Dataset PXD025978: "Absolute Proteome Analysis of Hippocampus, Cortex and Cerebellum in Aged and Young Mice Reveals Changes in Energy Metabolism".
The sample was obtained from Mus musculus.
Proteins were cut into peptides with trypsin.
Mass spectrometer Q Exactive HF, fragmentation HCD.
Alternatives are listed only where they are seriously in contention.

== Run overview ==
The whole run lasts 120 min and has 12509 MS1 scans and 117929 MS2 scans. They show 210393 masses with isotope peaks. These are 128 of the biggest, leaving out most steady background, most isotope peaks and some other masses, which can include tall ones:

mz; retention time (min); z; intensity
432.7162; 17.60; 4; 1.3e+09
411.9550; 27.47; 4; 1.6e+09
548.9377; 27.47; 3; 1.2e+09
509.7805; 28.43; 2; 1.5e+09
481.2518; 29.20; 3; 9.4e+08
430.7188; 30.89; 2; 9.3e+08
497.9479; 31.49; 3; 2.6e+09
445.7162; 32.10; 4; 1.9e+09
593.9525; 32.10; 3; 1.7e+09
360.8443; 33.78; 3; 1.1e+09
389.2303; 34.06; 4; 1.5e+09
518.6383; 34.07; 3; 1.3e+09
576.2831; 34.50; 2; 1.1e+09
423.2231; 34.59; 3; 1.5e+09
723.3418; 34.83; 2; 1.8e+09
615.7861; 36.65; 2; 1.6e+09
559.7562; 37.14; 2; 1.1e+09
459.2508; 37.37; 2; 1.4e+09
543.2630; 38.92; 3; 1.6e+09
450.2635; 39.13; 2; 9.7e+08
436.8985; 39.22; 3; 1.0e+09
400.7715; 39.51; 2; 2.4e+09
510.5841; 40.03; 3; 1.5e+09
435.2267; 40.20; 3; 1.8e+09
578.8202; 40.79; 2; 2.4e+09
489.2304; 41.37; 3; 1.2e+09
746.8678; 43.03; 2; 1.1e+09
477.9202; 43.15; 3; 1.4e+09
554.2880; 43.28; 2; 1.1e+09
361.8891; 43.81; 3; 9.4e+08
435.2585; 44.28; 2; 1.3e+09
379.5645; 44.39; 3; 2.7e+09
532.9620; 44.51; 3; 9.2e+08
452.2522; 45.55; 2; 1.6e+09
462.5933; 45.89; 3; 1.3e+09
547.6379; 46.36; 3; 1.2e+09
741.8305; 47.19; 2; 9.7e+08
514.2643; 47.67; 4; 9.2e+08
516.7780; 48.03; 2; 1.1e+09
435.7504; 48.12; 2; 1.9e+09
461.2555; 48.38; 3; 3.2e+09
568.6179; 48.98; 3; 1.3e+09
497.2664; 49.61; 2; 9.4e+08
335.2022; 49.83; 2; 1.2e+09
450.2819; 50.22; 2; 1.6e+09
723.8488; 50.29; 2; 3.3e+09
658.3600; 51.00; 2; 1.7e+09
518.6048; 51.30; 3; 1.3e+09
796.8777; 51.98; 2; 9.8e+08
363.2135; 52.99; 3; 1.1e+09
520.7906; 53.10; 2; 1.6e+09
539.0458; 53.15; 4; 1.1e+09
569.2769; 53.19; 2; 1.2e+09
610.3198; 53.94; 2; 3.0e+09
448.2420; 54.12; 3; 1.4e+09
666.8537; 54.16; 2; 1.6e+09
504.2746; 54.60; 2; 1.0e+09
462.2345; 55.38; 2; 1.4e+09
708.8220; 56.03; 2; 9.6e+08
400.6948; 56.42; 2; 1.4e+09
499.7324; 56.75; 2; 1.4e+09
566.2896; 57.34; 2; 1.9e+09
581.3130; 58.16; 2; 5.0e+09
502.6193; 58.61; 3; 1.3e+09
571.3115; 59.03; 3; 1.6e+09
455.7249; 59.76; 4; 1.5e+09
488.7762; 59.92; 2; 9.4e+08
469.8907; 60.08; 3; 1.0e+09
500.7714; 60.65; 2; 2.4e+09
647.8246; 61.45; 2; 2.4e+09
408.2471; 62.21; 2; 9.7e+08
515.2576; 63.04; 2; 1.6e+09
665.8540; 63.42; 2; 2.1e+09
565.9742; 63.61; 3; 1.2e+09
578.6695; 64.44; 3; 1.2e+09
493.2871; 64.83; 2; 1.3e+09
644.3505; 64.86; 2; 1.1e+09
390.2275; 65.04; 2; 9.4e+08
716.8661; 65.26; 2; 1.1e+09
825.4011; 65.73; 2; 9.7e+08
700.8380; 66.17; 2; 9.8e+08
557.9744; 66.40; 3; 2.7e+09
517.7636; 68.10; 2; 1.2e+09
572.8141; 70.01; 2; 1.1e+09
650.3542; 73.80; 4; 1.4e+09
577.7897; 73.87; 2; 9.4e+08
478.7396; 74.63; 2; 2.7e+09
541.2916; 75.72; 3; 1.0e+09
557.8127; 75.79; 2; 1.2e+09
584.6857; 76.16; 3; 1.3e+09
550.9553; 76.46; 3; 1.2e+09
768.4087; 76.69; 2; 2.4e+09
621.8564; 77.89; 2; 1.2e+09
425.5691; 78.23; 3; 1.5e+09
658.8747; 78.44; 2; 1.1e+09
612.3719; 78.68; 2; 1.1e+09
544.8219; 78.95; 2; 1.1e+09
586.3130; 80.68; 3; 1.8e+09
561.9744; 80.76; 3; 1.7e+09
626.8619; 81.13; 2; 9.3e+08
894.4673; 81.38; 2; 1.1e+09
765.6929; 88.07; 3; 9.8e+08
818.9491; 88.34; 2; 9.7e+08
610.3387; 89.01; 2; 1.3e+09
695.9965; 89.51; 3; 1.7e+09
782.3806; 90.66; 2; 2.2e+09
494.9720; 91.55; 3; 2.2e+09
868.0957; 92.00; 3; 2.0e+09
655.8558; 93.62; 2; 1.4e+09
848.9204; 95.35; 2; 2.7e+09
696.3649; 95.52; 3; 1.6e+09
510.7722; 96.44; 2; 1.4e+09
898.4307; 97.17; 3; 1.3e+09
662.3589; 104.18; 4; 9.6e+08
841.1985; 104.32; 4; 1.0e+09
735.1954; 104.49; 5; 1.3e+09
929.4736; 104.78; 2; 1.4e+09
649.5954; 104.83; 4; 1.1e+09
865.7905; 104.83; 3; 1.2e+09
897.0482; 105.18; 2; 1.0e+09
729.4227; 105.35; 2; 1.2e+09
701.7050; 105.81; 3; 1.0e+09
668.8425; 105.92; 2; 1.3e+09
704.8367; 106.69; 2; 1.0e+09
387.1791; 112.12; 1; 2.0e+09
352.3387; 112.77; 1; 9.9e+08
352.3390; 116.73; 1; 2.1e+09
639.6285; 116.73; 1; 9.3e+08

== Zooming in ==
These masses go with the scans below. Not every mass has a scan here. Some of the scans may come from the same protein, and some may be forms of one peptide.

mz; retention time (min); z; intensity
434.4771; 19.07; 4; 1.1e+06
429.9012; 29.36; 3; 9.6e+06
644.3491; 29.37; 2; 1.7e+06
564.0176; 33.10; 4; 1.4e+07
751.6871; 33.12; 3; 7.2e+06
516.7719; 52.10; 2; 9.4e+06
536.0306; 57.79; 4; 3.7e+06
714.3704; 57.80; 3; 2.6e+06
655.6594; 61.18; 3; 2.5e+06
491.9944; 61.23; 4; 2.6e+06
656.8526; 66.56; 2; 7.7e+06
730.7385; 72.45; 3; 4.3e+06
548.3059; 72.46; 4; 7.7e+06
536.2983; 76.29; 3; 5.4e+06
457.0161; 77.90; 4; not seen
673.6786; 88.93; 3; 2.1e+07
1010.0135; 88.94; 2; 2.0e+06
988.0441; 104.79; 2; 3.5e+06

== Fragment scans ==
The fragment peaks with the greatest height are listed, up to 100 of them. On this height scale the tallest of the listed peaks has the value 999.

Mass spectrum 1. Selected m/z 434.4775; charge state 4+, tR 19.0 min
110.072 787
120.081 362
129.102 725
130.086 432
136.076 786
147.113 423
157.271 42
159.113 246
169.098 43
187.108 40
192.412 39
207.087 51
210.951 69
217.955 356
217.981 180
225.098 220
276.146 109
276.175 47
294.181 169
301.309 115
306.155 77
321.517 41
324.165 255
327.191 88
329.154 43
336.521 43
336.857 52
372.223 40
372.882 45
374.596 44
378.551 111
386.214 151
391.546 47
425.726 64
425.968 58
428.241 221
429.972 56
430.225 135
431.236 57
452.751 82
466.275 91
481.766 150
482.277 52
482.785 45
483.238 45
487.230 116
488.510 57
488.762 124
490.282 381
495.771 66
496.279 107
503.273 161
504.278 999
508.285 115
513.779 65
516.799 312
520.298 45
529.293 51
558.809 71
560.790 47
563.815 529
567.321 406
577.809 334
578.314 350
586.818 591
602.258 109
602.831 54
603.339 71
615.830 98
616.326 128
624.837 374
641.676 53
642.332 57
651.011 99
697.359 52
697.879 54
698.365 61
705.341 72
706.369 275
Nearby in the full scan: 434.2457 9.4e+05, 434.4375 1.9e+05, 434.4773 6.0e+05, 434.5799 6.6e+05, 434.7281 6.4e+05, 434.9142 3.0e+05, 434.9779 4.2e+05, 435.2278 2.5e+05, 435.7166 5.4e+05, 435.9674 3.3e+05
Peptide candidates:
- HSVYDTTNRTGRSLK	0.99
From: Dystonin (Dst, Q91ZU6)
Ion assignments: 110.072 is Imm-H, 136.076 is Imm-Y, 129.102 is y1-H2O, 130.086 is y1-NH3, 147.113 is y1, 567.321 is y10++, 624.837 is y11++, 516.799 is y9++, 706.369 is y12++, 324.165 is b3, 159.113 is int. SV-CO, 225.098 is b2, 430.225 is precursor-NH3++++, 616.326 is y11-NH3++, 487.230 is b4, 508.285 is y9-NH3++, 378.551 is y10+++, 602.258 is b5, 615.830 is y11-H2O++, 466.275 is y8++, 306.155 is b3-H2O, 558.809 is y10-NH3++, 429.972 is precursor-H2O++++, 697.359 is y12-H2O++, 207.087 is b2-H2O, 169.098 is int. SV-H2O, 187.108 is int. SV

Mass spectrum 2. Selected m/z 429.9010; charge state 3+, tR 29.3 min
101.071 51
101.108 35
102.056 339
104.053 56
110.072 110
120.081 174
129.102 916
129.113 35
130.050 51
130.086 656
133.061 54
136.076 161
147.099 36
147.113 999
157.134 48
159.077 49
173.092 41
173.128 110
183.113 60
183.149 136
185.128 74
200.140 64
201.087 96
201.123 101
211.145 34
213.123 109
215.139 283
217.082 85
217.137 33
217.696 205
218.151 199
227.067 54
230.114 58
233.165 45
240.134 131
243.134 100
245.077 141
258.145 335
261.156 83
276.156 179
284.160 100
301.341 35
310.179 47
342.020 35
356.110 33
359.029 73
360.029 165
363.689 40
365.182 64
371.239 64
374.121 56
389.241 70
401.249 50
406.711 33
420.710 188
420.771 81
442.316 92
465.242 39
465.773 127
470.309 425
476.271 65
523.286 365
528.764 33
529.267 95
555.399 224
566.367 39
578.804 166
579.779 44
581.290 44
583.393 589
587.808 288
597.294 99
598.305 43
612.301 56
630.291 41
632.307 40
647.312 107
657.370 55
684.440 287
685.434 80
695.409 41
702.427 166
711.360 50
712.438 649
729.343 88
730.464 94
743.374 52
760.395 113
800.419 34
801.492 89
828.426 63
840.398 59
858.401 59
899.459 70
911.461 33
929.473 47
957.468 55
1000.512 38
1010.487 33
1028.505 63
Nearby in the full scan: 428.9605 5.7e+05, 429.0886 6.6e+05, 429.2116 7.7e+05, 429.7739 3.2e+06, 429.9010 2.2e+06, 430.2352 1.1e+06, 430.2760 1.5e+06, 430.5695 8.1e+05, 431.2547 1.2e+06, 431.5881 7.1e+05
Peptide candidates:
- IEDEVTRQVAK	0.99
From: Dystonin (Dst, Q91ZU6)
Ion assignments: 147.113 is y1, 129.102 is y1-H2O, 130.086 is y1-NH3, 523.286 is y9++, 102.056 is Imm-E, 587.808 is y10++, 215.139 is a2, 218.151 is y2, 702.427 is y6, 578.804 is y10-H2O++, 465.773 is y8++, 201.123 is y2-NH3, 243.134 is b2, 801.492 is y7, 200.140 is y2-H2O, 374.121 is int. EDE, 101.071 is Imm-Q, 401.249 is y7++, 101.108 is Imm-K, 129.113 is Imm-R, 356.110 is int. EDE-H2O

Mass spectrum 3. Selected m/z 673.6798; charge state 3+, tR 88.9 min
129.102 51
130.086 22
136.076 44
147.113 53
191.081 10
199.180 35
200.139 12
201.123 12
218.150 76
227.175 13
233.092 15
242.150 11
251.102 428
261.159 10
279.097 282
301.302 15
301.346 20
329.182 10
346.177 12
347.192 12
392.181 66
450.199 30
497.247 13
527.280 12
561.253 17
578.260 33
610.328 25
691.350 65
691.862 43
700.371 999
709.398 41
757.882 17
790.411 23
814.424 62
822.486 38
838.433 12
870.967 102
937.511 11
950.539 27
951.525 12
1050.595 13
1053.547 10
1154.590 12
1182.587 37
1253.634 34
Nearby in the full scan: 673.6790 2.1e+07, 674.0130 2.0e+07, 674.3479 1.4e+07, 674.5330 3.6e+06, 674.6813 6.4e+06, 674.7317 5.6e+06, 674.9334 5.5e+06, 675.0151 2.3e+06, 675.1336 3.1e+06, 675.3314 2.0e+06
Peptide candidates:
- DYIIDPRENIVIQCEAK	0.99
From: Neuronal cell adhesion molecule (Nrcam, Q810U4)
Ion assignments: 700.371 is y12++, 251.102 is a2, 279.097 is b2, 870.967 is y15++, 218.150 is y2, 392.181 is b3, 814.424 is y14++, 147.113 is y1, 129.102 is y1-H2O, 136.076 is Imm-Y, 691.862 is y12-NH3++, 709.398 is int. PRENIV, 199.180 is int. II-CO, 578.260 is y5, 450.199 is y4, 610.328 is int. PRENI, 790.411 is y7, 130.086 is y1-NH3, 757.882 is y13++, 497.247 is int. PREN, 227.175 is int. II, 201.123 is y2-NH3, 200.139 is y2-H2O, 346.177 is y6++, 347.192 is y3, 242.150 is int. IQ, 329.182 is y3-H2O

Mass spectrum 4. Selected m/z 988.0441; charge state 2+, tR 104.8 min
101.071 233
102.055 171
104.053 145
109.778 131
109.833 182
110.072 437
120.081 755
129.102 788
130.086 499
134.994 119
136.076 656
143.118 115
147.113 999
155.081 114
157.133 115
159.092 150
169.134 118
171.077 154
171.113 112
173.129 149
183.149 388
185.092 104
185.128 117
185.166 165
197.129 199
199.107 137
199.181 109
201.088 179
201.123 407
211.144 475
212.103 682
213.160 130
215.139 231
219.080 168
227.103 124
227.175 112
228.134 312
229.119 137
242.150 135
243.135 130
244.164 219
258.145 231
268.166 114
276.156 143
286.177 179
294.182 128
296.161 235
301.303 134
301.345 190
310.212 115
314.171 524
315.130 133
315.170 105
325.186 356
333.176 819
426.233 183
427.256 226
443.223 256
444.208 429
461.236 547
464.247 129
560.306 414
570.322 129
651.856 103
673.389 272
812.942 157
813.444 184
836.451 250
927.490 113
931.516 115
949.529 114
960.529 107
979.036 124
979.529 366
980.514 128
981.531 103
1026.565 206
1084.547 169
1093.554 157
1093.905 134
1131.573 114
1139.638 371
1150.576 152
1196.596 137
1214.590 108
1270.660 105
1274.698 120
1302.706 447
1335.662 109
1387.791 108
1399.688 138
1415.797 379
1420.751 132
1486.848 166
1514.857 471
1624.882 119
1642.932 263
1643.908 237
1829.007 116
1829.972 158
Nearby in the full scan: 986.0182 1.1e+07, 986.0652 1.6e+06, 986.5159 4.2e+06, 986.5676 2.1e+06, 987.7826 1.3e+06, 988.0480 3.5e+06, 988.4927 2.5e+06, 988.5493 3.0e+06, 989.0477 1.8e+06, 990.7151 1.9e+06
Peptide candidates:
- (ac)-ASLLQSERVLYLVQGEK	0.99
From: Dynactin subunit 4 (Dctn4, Q8CBY8)
Ion assignments: 147.113 is y1, 333.176 is y3, 129.102 is y1-H2O, 136.076 is Imm-Y, 461.236 is y4, 314.171 is b3, 130.086 is y1-NH3, 1514.857 is b13, 1302.706 is b11, 444.208 is y4-NH3, 560.306 is y5, 201.123 is int. SL, 1415.797 is b12, 1139.638 is b10, 979.529 is precursor-NH3++, 228.134 is int. VQ, 673.389 is y6, 1642.932 is b14, 443.223 is y4-H2O, 836.451 is y7, 1643.908 is y14-H2O, 296.161 is b3-H2O, 101.071 is Imm-Q, 258.145 is y2-H2O, 427.256 is b4, 1026.565 is b9, 813.444 is b14-NH3++, 286.177 is a3, 201.088 is b2, 102.055 is Imm-E, 185.166 is int. VL-CO, 812.942 is b14-H2O++, 173.129 is int. SL-CO, 276.156 is y2, 242.150 is int. LQ, 315.130 is int. QGE, 213.160 is int. VL, 570.322 is b10++, 464.247 is b8++, 979.036 is precursor-H2O++, 1624.882 is b14-H2O, 1829.007 is b16, 931.516 is y16++, 949.529 is y8, 927.490 is b8, 227.175 is int. LL, 199.181 is int. LL-CO, 1387.791 is a12, 315.170 is y3-H2O, 651.856 is b11++

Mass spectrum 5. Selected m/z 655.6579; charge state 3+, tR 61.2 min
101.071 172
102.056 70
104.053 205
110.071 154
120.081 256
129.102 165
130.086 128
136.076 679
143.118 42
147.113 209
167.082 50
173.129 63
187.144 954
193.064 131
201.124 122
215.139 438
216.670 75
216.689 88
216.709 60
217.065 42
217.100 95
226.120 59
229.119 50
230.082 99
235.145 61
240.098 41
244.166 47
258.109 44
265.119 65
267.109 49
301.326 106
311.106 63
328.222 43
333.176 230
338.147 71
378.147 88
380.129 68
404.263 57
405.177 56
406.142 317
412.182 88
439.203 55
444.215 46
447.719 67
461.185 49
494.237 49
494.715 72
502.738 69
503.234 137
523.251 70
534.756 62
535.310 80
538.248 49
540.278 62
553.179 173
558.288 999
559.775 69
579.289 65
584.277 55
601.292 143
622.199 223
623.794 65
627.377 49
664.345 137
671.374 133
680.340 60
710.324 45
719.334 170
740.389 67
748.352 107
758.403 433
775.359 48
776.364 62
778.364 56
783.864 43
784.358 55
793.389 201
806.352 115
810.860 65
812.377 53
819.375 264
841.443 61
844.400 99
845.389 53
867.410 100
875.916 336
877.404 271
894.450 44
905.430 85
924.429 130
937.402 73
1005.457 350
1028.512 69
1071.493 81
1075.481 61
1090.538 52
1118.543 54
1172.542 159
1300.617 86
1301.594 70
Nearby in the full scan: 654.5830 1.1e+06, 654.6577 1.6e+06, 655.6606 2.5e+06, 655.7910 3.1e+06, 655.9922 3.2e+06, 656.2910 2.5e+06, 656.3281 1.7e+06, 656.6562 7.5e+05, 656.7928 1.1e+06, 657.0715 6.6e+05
Peptide candidates:
- TLIAEHQTFMEEMTRK	0.99
From: Dystonin (Dst, Q91ZU6)
Ion assignments: 187.144 is a2, 215.139 is b2, 875.916 is y14++, 819.375 is y13++, 120.081 is Imm-F, 147.113 is y1, 104.053 is Imm-M, 793.389 is y6, 101.071 is Imm-Q, 719.334 is y11++, 129.102 is y1-H2O, 1172.542 is y9, 110.071 is Imm-H, 664.345 is y5, 924.429 is y7, 130.086 is y1-NH3, 867.410 is y14-NH3++, 1300.617 is y10, 1071.493 is y8, 338.147 is int. AEH, 102.056 is Imm-E, 810.860 is y13-NH3++, 776.364 is y6-NH3, 404.263 is y3, 584.277 is y14+++, 710.324 is y11-H2O++, 328.222 is b3, 783.864 is y12++

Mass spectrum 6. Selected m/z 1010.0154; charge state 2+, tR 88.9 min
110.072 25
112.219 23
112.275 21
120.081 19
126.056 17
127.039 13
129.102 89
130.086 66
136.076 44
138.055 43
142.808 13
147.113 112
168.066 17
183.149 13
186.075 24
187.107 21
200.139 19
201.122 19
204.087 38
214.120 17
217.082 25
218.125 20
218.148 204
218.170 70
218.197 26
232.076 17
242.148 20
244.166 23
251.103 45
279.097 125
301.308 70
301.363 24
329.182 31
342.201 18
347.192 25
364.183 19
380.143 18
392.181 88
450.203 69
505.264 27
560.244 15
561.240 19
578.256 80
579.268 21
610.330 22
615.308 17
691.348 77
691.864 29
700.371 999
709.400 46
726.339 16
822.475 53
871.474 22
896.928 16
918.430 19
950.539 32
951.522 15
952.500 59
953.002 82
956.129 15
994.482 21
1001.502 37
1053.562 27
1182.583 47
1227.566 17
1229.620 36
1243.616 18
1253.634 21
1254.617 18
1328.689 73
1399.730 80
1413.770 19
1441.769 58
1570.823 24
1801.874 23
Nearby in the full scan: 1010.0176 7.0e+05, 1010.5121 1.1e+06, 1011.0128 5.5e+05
The same neutral mass as scan 3, in a different charge state and at about the same time. The peaks in common include scan 3's b2, b3, y1, y2, y3, y4, y5 and y12++.
Peptide candidates:
- DYIIDPRENIVIQCEAK	0.99
From: Neuronal cell adhesion molecule (Nrcam, Q810U4)
Ion assignments: 700.371 is y12++, 218.148 is y2, 279.097 is b2, 147.113 is y1, 129.102 is y1-H2O, 392.181 is b3, 953.002 is y16++ 13C, 1399.730 is y12, 578.256 is y5, 691.348 is y6, 1328.689 is b11, 450.203 is y4, 130.086 is y1-NH3, 952.500 is y16++, 1441.769 is b12, 709.400 is int. PRENIV, 251.103 is a2, 136.076 is Imm-Y, 1001.502 is precursor-NH3++, 1229.620 is b10, 329.182 is y3-H2O, 691.864 is y12-NH3++, 505.264 is b4, 347.192 is y3, 1801.874 is b15, 610.330 is int. PRENI, 242.148 is int. IQ, 200.139 is y2-H2O, 201.122 is y2-NH3, 1413.770 is a12, 561.240 is y5-NH3, 364.183 is a3, 342.201 is int. IID, 615.308 is b10++, 232.076 is int. QC, 560.244 is y5-H2O

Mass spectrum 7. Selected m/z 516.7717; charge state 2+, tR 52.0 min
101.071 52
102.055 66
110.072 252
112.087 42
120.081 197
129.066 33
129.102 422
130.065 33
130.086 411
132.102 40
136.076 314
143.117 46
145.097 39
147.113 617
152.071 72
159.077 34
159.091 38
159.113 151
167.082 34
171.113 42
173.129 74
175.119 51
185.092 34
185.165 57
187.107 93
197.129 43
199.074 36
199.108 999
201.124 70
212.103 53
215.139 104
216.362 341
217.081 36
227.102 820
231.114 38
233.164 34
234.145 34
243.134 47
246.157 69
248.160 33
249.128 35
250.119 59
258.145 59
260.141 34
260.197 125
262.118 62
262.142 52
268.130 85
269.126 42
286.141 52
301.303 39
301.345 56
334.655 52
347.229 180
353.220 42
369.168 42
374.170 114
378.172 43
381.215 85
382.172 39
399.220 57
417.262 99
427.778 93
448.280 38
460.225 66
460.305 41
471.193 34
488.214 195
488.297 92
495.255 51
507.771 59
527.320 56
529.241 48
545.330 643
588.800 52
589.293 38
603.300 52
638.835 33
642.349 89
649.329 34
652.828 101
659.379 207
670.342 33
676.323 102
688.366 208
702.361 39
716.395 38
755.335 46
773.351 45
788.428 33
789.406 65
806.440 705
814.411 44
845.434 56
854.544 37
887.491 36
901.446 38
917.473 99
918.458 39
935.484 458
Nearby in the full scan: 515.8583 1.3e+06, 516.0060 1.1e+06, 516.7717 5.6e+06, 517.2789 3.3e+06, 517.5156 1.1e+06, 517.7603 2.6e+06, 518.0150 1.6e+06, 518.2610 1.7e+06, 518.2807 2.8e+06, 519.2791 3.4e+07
Peptide candidates:
- PEFNPTSIK	0.99
From: Dynactin subunit 4 (Dctn4, Q8CBY8)
Ion assignments: 199.108 is a2, 227.102 is b2, 806.440 is y7, 545.330 is y5, 147.113 is y1, 935.484 is y8, 129.102 is y1-H2O, 130.086 is y1-NH3, 659.379 is y6, 120.081 is Imm-F, 488.214 is b4, 347.229 is y3, 260.197 is y2, 374.170 is b3, 917.473 is y8-H2O, 642.349 is y6-NH3, 268.130 is int. PTS-H2O, 173.129 is int. SI-CO, 201.124 is int. SI, 102.055 is Imm-E, 262.118 is int. FN, 507.771 is precursor-H2O++, 527.320 is y5-H2O, 212.103 is int. NP, 286.141 is int. PTS, 755.335 is b7-H2O, 773.351 is b7, 918.458 is y8-NH3, 448.280 is y4, 471.193 is b4-NH3, 788.428 is y7-H2O

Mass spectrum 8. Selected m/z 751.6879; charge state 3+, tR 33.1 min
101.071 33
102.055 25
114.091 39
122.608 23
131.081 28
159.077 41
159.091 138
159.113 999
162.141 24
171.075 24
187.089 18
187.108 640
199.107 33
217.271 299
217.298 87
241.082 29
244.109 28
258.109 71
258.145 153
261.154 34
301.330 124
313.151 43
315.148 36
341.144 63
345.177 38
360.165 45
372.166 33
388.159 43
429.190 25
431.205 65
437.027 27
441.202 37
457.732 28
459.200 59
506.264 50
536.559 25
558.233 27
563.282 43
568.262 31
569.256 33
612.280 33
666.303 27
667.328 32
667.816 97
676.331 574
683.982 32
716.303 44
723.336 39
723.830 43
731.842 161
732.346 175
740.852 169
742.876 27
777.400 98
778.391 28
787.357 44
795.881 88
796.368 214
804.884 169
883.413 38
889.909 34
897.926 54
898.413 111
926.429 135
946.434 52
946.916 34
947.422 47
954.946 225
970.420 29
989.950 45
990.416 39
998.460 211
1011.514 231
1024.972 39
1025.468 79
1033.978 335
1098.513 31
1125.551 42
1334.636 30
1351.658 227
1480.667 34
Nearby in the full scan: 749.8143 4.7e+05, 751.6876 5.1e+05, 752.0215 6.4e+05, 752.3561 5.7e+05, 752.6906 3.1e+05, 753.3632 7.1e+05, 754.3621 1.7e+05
Peptide candidates:
- SVASGGWQEPENPHTQRMNK	0.99
From: Dynactin subunit 4 (Dctn4, Q8CBY8)
Ion assignments: 159.113 is a2, 187.108 is b2, 676.331 is y11++, 1033.978 is y18++, 1011.514 is y8, 1351.658 is y11, 954.946 is y16++, 796.368 is y13-NH3++, 998.460 is y17++, 732.346 is y12-NH3++, 804.884 is y13++, 740.852 is y12++, 731.842 is y12-H2O++, 258.145 is b3, 159.091 is Imm-W, 926.429 is y15++, 777.400 is y6, 667.816 is y11-NH3++, 795.881 is y13-H2O++, 1025.468 is y18-NH3++, 258.109 is int. QE, 341.144 is int. PEN, 897.926 is y14++, 946.434 is y16-NH3++, 506.264 is y8++, 989.950 is y17-NH3++, 563.282 is y9++, 388.159 is int. SGGW, 1125.551 is y9, 159.077 is int. AS, 1024.972 is y18-H2O++, 345.177 is b4, 441.202 is b6-H2O, 261.154 is y2, 372.166 is int. GWQ, 101.071 is Imm-Q, 667.328 is y11-H2O++, 1334.636 is y11-NH3, 457.732 is y7++, 131.081 is y2++, 244.109 is int. GW, 102.055 is Imm-E, 429.190 is int. GGWQ

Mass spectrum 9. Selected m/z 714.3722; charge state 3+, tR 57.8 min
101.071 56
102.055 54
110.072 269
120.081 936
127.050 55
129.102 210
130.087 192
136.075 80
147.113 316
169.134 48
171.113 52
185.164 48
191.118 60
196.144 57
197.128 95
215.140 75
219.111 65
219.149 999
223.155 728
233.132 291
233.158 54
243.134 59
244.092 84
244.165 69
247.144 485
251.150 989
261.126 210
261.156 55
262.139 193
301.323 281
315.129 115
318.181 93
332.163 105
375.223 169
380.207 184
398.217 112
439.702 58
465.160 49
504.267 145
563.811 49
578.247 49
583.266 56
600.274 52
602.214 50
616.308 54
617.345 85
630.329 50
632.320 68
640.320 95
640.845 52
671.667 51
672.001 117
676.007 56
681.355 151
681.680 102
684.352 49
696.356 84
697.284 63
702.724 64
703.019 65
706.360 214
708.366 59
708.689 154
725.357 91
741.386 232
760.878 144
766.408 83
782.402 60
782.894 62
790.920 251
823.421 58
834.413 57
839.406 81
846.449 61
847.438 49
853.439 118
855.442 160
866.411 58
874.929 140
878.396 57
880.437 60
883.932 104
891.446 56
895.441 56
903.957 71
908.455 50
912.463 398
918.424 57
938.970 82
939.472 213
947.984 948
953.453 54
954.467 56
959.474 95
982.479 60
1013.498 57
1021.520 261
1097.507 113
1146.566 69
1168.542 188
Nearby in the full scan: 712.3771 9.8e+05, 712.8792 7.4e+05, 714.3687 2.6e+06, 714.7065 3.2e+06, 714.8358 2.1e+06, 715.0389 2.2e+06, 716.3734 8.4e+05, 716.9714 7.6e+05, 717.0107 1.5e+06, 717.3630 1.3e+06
Peptide candidates:
- VFANEVNSHREQIIELDK	0.99
From: Dystonin (Dst, Q91ZU6)
Ion assignments: 219.149 is a2, 947.984 is y16++, 120.081 is Imm-F, 247.144 is b2, 912.463 is y15++, 147.113 is y1, 110.072 is Imm-H, 1021.520 is y17++, 790.920 is y13++, 741.386 is y12++, 939.472 is y16-NH3++, 129.102 is y1-H2O, 262.139 is y2, 130.087 is y1-NH3, 375.223 is y3, 855.442 is y14++, 708.689 is precursor-NH3+++, 504.267 is y4, 874.929 is b15-H2O++, 315.129 is int. ANE, 883.932 is b15++, 318.181 is b3, 617.345 is y5, 244.092 is int. NE, 938.970 is y16-H2O++, 215.140 is int. IE-CO, 903.957 is y15-NH3++, 632.320 is y16+++, 219.111 is int. FA, 846.449 is y14-H2O++, 782.402 is y13-NH3++, 191.118 is int. FA-CO, 708.366 is precursor-H2O+++, 243.134 is int. IE, 101.071 is Imm-Q, 102.055 is Imm-E, 640.845 is y10++, 563.811 is y9-NH3++

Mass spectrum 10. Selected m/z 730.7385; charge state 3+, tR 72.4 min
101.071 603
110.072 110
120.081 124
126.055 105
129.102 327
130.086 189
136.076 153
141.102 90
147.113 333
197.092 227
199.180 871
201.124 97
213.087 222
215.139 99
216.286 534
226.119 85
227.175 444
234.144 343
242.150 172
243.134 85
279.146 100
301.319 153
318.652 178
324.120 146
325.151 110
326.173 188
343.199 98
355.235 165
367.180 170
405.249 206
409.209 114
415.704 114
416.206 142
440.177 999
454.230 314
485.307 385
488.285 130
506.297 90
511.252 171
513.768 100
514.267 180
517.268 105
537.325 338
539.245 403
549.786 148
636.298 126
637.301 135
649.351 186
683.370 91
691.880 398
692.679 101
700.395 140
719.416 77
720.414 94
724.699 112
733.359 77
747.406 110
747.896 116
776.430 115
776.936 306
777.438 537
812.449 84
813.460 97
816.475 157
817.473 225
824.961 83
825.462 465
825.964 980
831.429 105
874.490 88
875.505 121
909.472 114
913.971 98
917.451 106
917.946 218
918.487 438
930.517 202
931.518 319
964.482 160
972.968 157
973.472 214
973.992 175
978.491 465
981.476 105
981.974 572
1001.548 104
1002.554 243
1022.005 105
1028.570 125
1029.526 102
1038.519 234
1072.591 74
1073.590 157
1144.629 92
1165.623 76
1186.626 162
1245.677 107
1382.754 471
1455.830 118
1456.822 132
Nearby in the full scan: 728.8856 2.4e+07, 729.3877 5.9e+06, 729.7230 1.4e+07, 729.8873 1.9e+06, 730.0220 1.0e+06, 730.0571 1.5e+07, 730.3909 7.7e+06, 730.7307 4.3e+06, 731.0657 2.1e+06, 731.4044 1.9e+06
Peptide candidates:
- LLQPDLQPVSASQLYPRHK	0.99
From: Dynactin subunit 4 (Dctn4, Q8CBY8)
Ion assignments: 199.180 is a2, 101.071 is Imm-Q, 1382.754 is y12, 227.175 is b2, 918.487 is y16++, 691.880 is y12++, 537.325 is y4, 147.113 is y1, 129.102 is y1-H2O, 454.230 is int. LQPD, 130.086 is y1-NH3, 326.173 is int. PDL, 973.992 is y17-NH3++, 355.235 is b3, 1186.626 is y10, 1073.590 is b10-H2O, 136.076 is Imm-Y, 700.395 is y5, 1028.570 is y8, 909.472 is y16-H2O++, 110.072 is Imm-H, 747.406 is y13-NH3++, 813.460 is y6, 1144.629 is b11-H2O, 683.370 is y5-NH3, 812.449 is y14++

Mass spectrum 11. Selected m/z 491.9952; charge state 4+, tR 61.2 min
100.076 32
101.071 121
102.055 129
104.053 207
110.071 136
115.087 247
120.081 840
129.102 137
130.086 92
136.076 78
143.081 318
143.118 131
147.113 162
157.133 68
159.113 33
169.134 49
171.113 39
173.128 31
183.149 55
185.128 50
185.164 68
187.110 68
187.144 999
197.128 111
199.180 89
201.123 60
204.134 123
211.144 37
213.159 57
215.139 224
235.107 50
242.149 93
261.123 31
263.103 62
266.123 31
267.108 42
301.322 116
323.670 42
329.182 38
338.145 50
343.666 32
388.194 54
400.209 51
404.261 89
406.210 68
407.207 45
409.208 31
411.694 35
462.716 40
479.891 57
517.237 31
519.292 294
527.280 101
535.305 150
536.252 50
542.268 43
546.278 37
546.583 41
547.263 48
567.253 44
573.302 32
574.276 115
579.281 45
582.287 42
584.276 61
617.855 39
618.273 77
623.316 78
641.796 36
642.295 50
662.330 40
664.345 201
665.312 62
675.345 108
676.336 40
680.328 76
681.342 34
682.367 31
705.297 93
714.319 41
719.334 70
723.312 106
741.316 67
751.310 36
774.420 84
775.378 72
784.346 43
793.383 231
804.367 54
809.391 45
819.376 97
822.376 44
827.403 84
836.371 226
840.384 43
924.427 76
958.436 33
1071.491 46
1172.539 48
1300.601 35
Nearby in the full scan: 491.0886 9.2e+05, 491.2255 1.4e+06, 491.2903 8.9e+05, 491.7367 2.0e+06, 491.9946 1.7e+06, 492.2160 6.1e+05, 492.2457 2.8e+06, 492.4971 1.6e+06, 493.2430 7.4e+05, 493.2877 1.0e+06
Same neutral mass as scan 5, at another charge and at about the same time. The peaks in common include that scan's y6, y7, y8, y9, y10, y11++, y13++ and y14+++.
Peptide candidates:
- TLIAEHQTFMEEMTRK	0.99
From: Dystonin (Dst, Q91ZU6)
Ion assignments: 187.144 is a2, 120.081 is Imm-F, 793.383 is y6, 215.139 is b2, 104.053 is Imm-M, 664.345 is y5, 147.113 is y1, 535.305 is y4, 129.102 is y1-H2O, 110.071 is Imm-H, 102.055 is Imm-E, 101.071 is Imm-Q, 197.128 is b2-H2O, 819.376 is y13++, 130.086 is y1-NH3, 404.261 is y3, 924.427 is y7, 775.378 is y6-H2O, 719.334 is y11++, 157.133 is int. IA-CO, 584.276 is y14+++, 479.891 is y11+++, 388.194 is y6-H2O++, 642.295 is y10-NH3++, 536.252 is y8++, 338.145 is int. AEH, 185.128 is int. IA, 1172.539 is y9, 1071.491 is y8, 323.670 is y5-H2O++, 267.108 is int. EH, 546.583 is y13+++, 462.716 is y7++, 641.796 is y10-H2O++, 1300.601 is y10, 266.123 is int. HQ

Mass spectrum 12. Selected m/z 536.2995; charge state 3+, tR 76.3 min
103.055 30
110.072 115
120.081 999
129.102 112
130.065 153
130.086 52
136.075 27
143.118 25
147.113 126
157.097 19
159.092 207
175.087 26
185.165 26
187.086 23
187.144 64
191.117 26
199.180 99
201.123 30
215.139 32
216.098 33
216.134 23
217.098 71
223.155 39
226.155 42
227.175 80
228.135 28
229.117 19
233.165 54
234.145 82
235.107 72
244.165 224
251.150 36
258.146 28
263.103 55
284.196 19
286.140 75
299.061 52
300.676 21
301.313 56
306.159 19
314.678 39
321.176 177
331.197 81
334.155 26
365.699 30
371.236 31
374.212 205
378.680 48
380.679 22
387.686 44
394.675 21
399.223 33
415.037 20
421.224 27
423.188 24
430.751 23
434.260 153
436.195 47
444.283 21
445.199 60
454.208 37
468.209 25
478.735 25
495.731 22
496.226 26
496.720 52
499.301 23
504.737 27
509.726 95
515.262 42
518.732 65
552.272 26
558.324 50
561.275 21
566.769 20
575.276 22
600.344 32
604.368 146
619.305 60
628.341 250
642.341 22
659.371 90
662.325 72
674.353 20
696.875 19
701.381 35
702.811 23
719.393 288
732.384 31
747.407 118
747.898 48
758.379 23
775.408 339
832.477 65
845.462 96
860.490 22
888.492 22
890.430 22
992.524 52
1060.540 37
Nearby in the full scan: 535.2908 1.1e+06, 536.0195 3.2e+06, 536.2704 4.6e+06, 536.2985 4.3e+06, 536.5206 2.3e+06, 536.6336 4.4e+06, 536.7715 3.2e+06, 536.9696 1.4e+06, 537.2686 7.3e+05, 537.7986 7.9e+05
Peptide candidates:
- ITRQEFIDGILSSK	0.99
From: Dystonin (Dst, Q91ZU6)
Ion assignments: 120.081 is Imm-F, 775.408 is b6, 719.393 is y7, 628.341 is b5, 321.176 is y3, 434.260 is y4, 604.368 is y6, 147.113 is y1, 747.407 is y13++, 129.102 is y1-H2O, 199.180 is int. IL-CO, 234.145 is y2, 227.175 is int. IL, 286.140 is int. IDG, 832.477 is y8, 187.144 is a2, 130.086 is y1-NH3, 314.678 is b5++, 1060.540 is b9, 701.381 is y7-H2O, 399.223 is int. IDGI, 600.344 is a5, 215.139 is b2, 371.236 is b3, 201.123 is int. LS, 499.301 is b4, 216.134 is y2-H2O, 758.379 is b6-NH3, 888.492 is b7, 561.275 is int. RQEF, 284.196 is int. GIL, 229.117 is int. ID, 306.159 is b5-NH3++, 696.875 is y12++

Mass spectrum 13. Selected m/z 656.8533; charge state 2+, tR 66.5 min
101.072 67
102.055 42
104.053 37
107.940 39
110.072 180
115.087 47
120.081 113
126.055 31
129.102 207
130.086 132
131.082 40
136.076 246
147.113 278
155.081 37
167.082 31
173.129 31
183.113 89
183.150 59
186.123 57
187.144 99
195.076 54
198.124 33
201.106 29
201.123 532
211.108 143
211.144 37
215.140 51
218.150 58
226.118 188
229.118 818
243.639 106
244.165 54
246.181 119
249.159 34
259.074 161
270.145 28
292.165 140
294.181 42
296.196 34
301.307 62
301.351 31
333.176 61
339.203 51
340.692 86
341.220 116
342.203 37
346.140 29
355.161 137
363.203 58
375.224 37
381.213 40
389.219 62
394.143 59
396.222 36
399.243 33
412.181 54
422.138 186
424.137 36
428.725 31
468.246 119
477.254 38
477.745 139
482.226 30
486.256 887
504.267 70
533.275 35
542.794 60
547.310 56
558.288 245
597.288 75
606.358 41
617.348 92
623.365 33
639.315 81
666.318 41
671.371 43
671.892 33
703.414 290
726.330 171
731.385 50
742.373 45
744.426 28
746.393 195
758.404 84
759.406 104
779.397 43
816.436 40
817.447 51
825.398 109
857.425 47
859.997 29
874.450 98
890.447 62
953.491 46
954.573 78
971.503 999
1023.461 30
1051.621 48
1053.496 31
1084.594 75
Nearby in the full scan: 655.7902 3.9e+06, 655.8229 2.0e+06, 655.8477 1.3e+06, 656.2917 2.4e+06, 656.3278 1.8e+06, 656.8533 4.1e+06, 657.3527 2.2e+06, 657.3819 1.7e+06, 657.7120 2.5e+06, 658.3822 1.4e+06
Peptide candidates:
- EVIPQEIEEVK	0.99
From: Dystonin (Dst, Q91ZU6)
Ion assignments: 971.503 is y8, 486.256 is y8++, 229.118 is b2, 201.123 is a2, 147.113 is y1, 129.102 is y1-H2O, 746.393 is y6, 226.118 is int. PQ, 726.330 is int. PQEIEE, 211.108 is b2-H2O, 477.745 is y8-NH3++, 355.161 is int. PQE, 130.086 is y1-NH3, 246.181 is y2, 468.246 is int. IPQE, 874.450 is y7, 617.348 is y5, 597.288 is int. PQEIE, 1084.594 is y9, 504.267 is y4, 101.072 is Imm-Q, 542.794 is y9++, 183.150 is int. IP-CO, 339.203 is int. IPQ, 857.425 is y7-NH3, 953.491 is y8-H2O, 102.055 is a1, 477.254 is y8-H2O++, 342.203 is b3, 375.224 is y3, 211.144 is int. IP, 198.124 is int. PQ-CO, 428.725 is y7-H2O++

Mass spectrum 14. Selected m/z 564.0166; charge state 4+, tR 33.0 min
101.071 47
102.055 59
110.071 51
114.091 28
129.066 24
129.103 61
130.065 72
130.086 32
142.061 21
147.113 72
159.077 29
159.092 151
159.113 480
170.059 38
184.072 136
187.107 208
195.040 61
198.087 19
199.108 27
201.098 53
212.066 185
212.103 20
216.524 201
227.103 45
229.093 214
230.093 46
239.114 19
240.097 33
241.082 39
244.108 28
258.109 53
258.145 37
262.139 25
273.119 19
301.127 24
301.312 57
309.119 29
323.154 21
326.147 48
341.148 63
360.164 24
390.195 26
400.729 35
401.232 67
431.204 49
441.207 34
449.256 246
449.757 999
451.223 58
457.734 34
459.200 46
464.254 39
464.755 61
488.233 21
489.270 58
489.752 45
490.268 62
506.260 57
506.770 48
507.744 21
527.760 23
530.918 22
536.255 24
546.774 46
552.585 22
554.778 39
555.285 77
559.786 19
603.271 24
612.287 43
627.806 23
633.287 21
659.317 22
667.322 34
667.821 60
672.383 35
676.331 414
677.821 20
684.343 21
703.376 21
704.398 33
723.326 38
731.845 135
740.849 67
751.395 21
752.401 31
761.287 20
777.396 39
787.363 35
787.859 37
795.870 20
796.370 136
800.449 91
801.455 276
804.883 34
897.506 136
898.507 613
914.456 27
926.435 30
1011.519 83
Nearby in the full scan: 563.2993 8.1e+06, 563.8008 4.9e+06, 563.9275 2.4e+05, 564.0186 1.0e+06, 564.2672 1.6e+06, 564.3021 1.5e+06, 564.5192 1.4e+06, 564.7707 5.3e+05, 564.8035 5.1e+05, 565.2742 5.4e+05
Same neutral mass as scan 8, at another charge and at about the same time. Shared peaks include scan 8's y6, y7++, y8, y8++, y11++, y12++, y13++ and y15++.
Peptide candidates:
- SVASGGWQEPENPHTQRMNK	0.99
From: Dynactin subunit 4 (Dctn4, Q8CBY8)
Ion assignments: 159.113 is a2, 676.331 is y11++, 187.107 is b2, 159.092 is Imm-W, 796.370 is y13-NH3++, 731.845 is y12-H2O++, 1011.519 is y8, 147.113 is y1, 740.849 is y12++, 341.148 is int. PEN, 129.103 is y1-H2O, 667.821 is y11-NH3++, 102.055 is Imm-E, 451.223 is y11+++, 506.260 is y8++, 110.071 is Imm-H, 101.071 is Imm-Q, 554.778 is y9-NH3++, 777.396 is y6, 258.145 is b3, 441.207 is b6-H2O, 457.734 is y7++, 804.883 is y13++, 667.322 is y11-H2O++, 130.086 is y1-NH3, 926.435 is y15++, 914.456 is y7, 301.127 is int. GGW, 627.806 is y10++, 795.870 is y13-H2O++, 273.119 is int. ASGG
Probable second peptide in the scan: NNPPTIVQDK (2+, m/z 563.30): 229.093 is b2, 262.139 is y2, 326.147 is b3, 390.195 is y3, 489.270 is y4, 800.449 is y7, 897.506 is y8

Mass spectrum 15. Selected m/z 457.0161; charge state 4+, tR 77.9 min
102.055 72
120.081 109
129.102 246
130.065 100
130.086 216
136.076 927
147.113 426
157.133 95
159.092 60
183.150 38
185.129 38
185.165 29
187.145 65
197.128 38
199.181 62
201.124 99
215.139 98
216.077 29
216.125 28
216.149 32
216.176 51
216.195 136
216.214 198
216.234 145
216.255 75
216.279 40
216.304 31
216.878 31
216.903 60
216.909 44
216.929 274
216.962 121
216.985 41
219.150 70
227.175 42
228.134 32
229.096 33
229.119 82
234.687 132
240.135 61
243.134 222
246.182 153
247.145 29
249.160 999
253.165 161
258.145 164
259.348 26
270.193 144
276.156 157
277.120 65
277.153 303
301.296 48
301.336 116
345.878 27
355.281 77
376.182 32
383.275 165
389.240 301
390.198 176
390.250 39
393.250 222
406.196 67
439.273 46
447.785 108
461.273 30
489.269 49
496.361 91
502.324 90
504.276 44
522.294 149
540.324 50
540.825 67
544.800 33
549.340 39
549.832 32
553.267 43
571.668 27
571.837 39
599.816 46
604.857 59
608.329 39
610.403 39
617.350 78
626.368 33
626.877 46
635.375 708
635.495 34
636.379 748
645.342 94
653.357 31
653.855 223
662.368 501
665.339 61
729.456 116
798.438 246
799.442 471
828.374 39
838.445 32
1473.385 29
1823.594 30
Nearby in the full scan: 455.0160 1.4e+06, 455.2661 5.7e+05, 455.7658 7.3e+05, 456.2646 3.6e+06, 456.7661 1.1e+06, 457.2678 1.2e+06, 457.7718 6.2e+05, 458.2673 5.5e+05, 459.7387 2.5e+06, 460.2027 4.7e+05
Peptide candidates:
- LRILNQRWQDILEK	0.99
From: Dystonin (Dst, Q91ZU6)
Ion assignments: 662.368 is b10++, 147.113 is y1, 389.240 is y3, 129.102 is y1-H2O, 653.855 is b10-NH3++, 130.086 is y1-NH3, 383.275 is b3, 258.145 is y2-H2O, 253.165 is b2-NH3, 276.156 is y2, 270.193 is b2, 447.785 is b7++, 496.361 is b4, 502.324 is y4, 617.350 is y5, 355.281 is a3, 102.055 is Imm-E, 540.825 is b8++, 159.092 is Imm-W, 604.857 is b9++, 599.816 is y9-NH3++, 439.273 is b7-NH3++, 608.329 is y9++, 610.403 is b5, 653.357 is b10-H2O++
Probable second peptide in the scan: LYIEFVK (2+, m/z 456.26): 246.182 is y2, 277.153 is b2, 393.250 is y3, 522.294 is y4, 635.375 is y5, 798.438 is y6

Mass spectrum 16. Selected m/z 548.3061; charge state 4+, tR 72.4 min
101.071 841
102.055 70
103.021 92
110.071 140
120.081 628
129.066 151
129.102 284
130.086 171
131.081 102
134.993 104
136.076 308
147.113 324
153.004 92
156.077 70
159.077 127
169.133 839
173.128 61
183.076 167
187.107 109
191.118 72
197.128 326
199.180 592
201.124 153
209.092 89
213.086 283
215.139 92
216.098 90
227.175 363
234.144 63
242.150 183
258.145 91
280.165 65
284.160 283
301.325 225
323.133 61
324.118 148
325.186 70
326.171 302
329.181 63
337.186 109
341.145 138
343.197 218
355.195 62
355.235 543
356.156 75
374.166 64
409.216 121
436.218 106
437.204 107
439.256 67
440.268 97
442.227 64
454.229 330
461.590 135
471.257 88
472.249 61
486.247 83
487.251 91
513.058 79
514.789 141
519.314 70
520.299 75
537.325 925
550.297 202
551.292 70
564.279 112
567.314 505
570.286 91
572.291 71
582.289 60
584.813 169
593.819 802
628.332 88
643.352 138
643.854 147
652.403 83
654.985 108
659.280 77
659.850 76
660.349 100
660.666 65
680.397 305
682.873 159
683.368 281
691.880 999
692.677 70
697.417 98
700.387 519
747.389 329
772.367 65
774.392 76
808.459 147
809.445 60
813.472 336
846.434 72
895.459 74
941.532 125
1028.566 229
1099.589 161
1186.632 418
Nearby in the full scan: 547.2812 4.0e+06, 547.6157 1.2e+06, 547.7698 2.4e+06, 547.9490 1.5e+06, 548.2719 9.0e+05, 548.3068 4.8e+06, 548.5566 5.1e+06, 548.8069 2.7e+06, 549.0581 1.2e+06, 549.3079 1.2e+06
Same neutral mass as scan 10, at another charge and at about the same time. Recurring here: scan 10's b3, y1, y4, y5, y6, y8, y10 and y12++.
Peptide candidates:
- LLQPDLQPVSASQLYPRHK	0.99
From: Dynactin subunit 4 (Dctn4, Q8CBY8)
Ion assignments: 691.880 is y12++, 537.325 is y4, 101.071 is Imm-Q, 169.133 is int. PV-CO, 593.819 is y10++, 199.180 is a2, 355.235 is b3, 700.387 is y5, 567.314 is b5, 1186.632 is y10, 227.175 is b2, 813.472 is y6, 454.229 is int. LQPD, 747.389 is y13-NH3++, 197.128 is int. PV, 147.113 is y1, 136.076 is Imm-Y, 680.397 is b6, 326.171 is int. PDL, 129.102 is y1-H2O, 284.160 is int. PVS, 213.086 is int. PD, 683.368 is y5-NH3, 1028.566 is y8, 242.150 is int. LQ, 130.086 is y1-NH3, 584.813 is y10-H2O++, 682.873 is y12-H2O++, 643.854 is y11++ 13C, 808.459 is b7, 514.789 is y8++, 110.071 is Imm-H, 643.352 is y11++, 341.145 is int. QPD, 461.590 is y12+++, 159.077 is int. SA, 941.532 is y7, 187.107 is int. VS, 131.081 is int. SA-CO, 440.268 is y3, 570.286 is int. PVSASQ, 258.145 is int. VSA, 216.098 is int. SQ, 652.403 is a6, 520.299 is y4-NH3, 519.314 is y4-H2O, 325.186 is int. QPV, 374.166 is int. SASQ, 442.227 is int. PVSAS, 329.181 is int. SQL, 355.195 is int. PVSA

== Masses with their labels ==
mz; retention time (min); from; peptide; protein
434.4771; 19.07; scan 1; HSVYDTTNRTGRSLK; Dst
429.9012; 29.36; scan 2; IEDEVTRQVAK; Dst
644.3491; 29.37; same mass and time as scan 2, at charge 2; IEDEVTRQVAK; Dst
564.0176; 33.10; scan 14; SVASGGWQEPENPHTQRMNK; Dctn4
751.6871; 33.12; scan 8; SVASGGWQEPENPHTQRMNK; Dctn4
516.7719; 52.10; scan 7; PEFNPTSIK; Dctn4
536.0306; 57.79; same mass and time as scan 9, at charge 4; VFANEVNSHREQIIELDK; Dst
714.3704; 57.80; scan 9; VFANEVNSHREQIIELDK; Dst
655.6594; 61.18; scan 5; TLIAEHQTFMEEMTRK; Dst
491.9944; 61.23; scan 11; TLIAEHQTFMEEMTRK; Dst
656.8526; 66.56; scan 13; EVIPQEIEEVK; Dst
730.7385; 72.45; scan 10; LLQPDLQPVSASQLYPRHK; Dctn4
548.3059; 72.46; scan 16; LLQPDLQPVSASQLYPRHK; Dctn4
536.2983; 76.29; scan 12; ITRQEFIDGILSSK; Dst
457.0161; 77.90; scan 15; LRILNQRWQDILEK; Dst
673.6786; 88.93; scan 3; DYIIDPRENIVIQCEAK; Nrcam
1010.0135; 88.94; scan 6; DYIIDPRENIVIQCEAK; Nrcam
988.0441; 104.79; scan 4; (ac)-ASLLQSERVLYLVQGEK; Dctn4

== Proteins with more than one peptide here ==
- Scans 1, 2, 5, 9, 11, 12, 13 and 15: 7 peptides of Dystonin (Dst, Q91ZU6). These scans cover residues 6282-6295, 6462-6479, 6580-6594, 6882-6908, 7039-7052 and 7100-7110 of its 7393 residues.
- Scans 4, 7, 8, 10, 14 and 16: 4 peptides of Dynactin subunit 4 (Dctn4, Q8CBY8). These scans cover residues 2-18, 127-146, 256-274 and 294-302 of its 467 residues.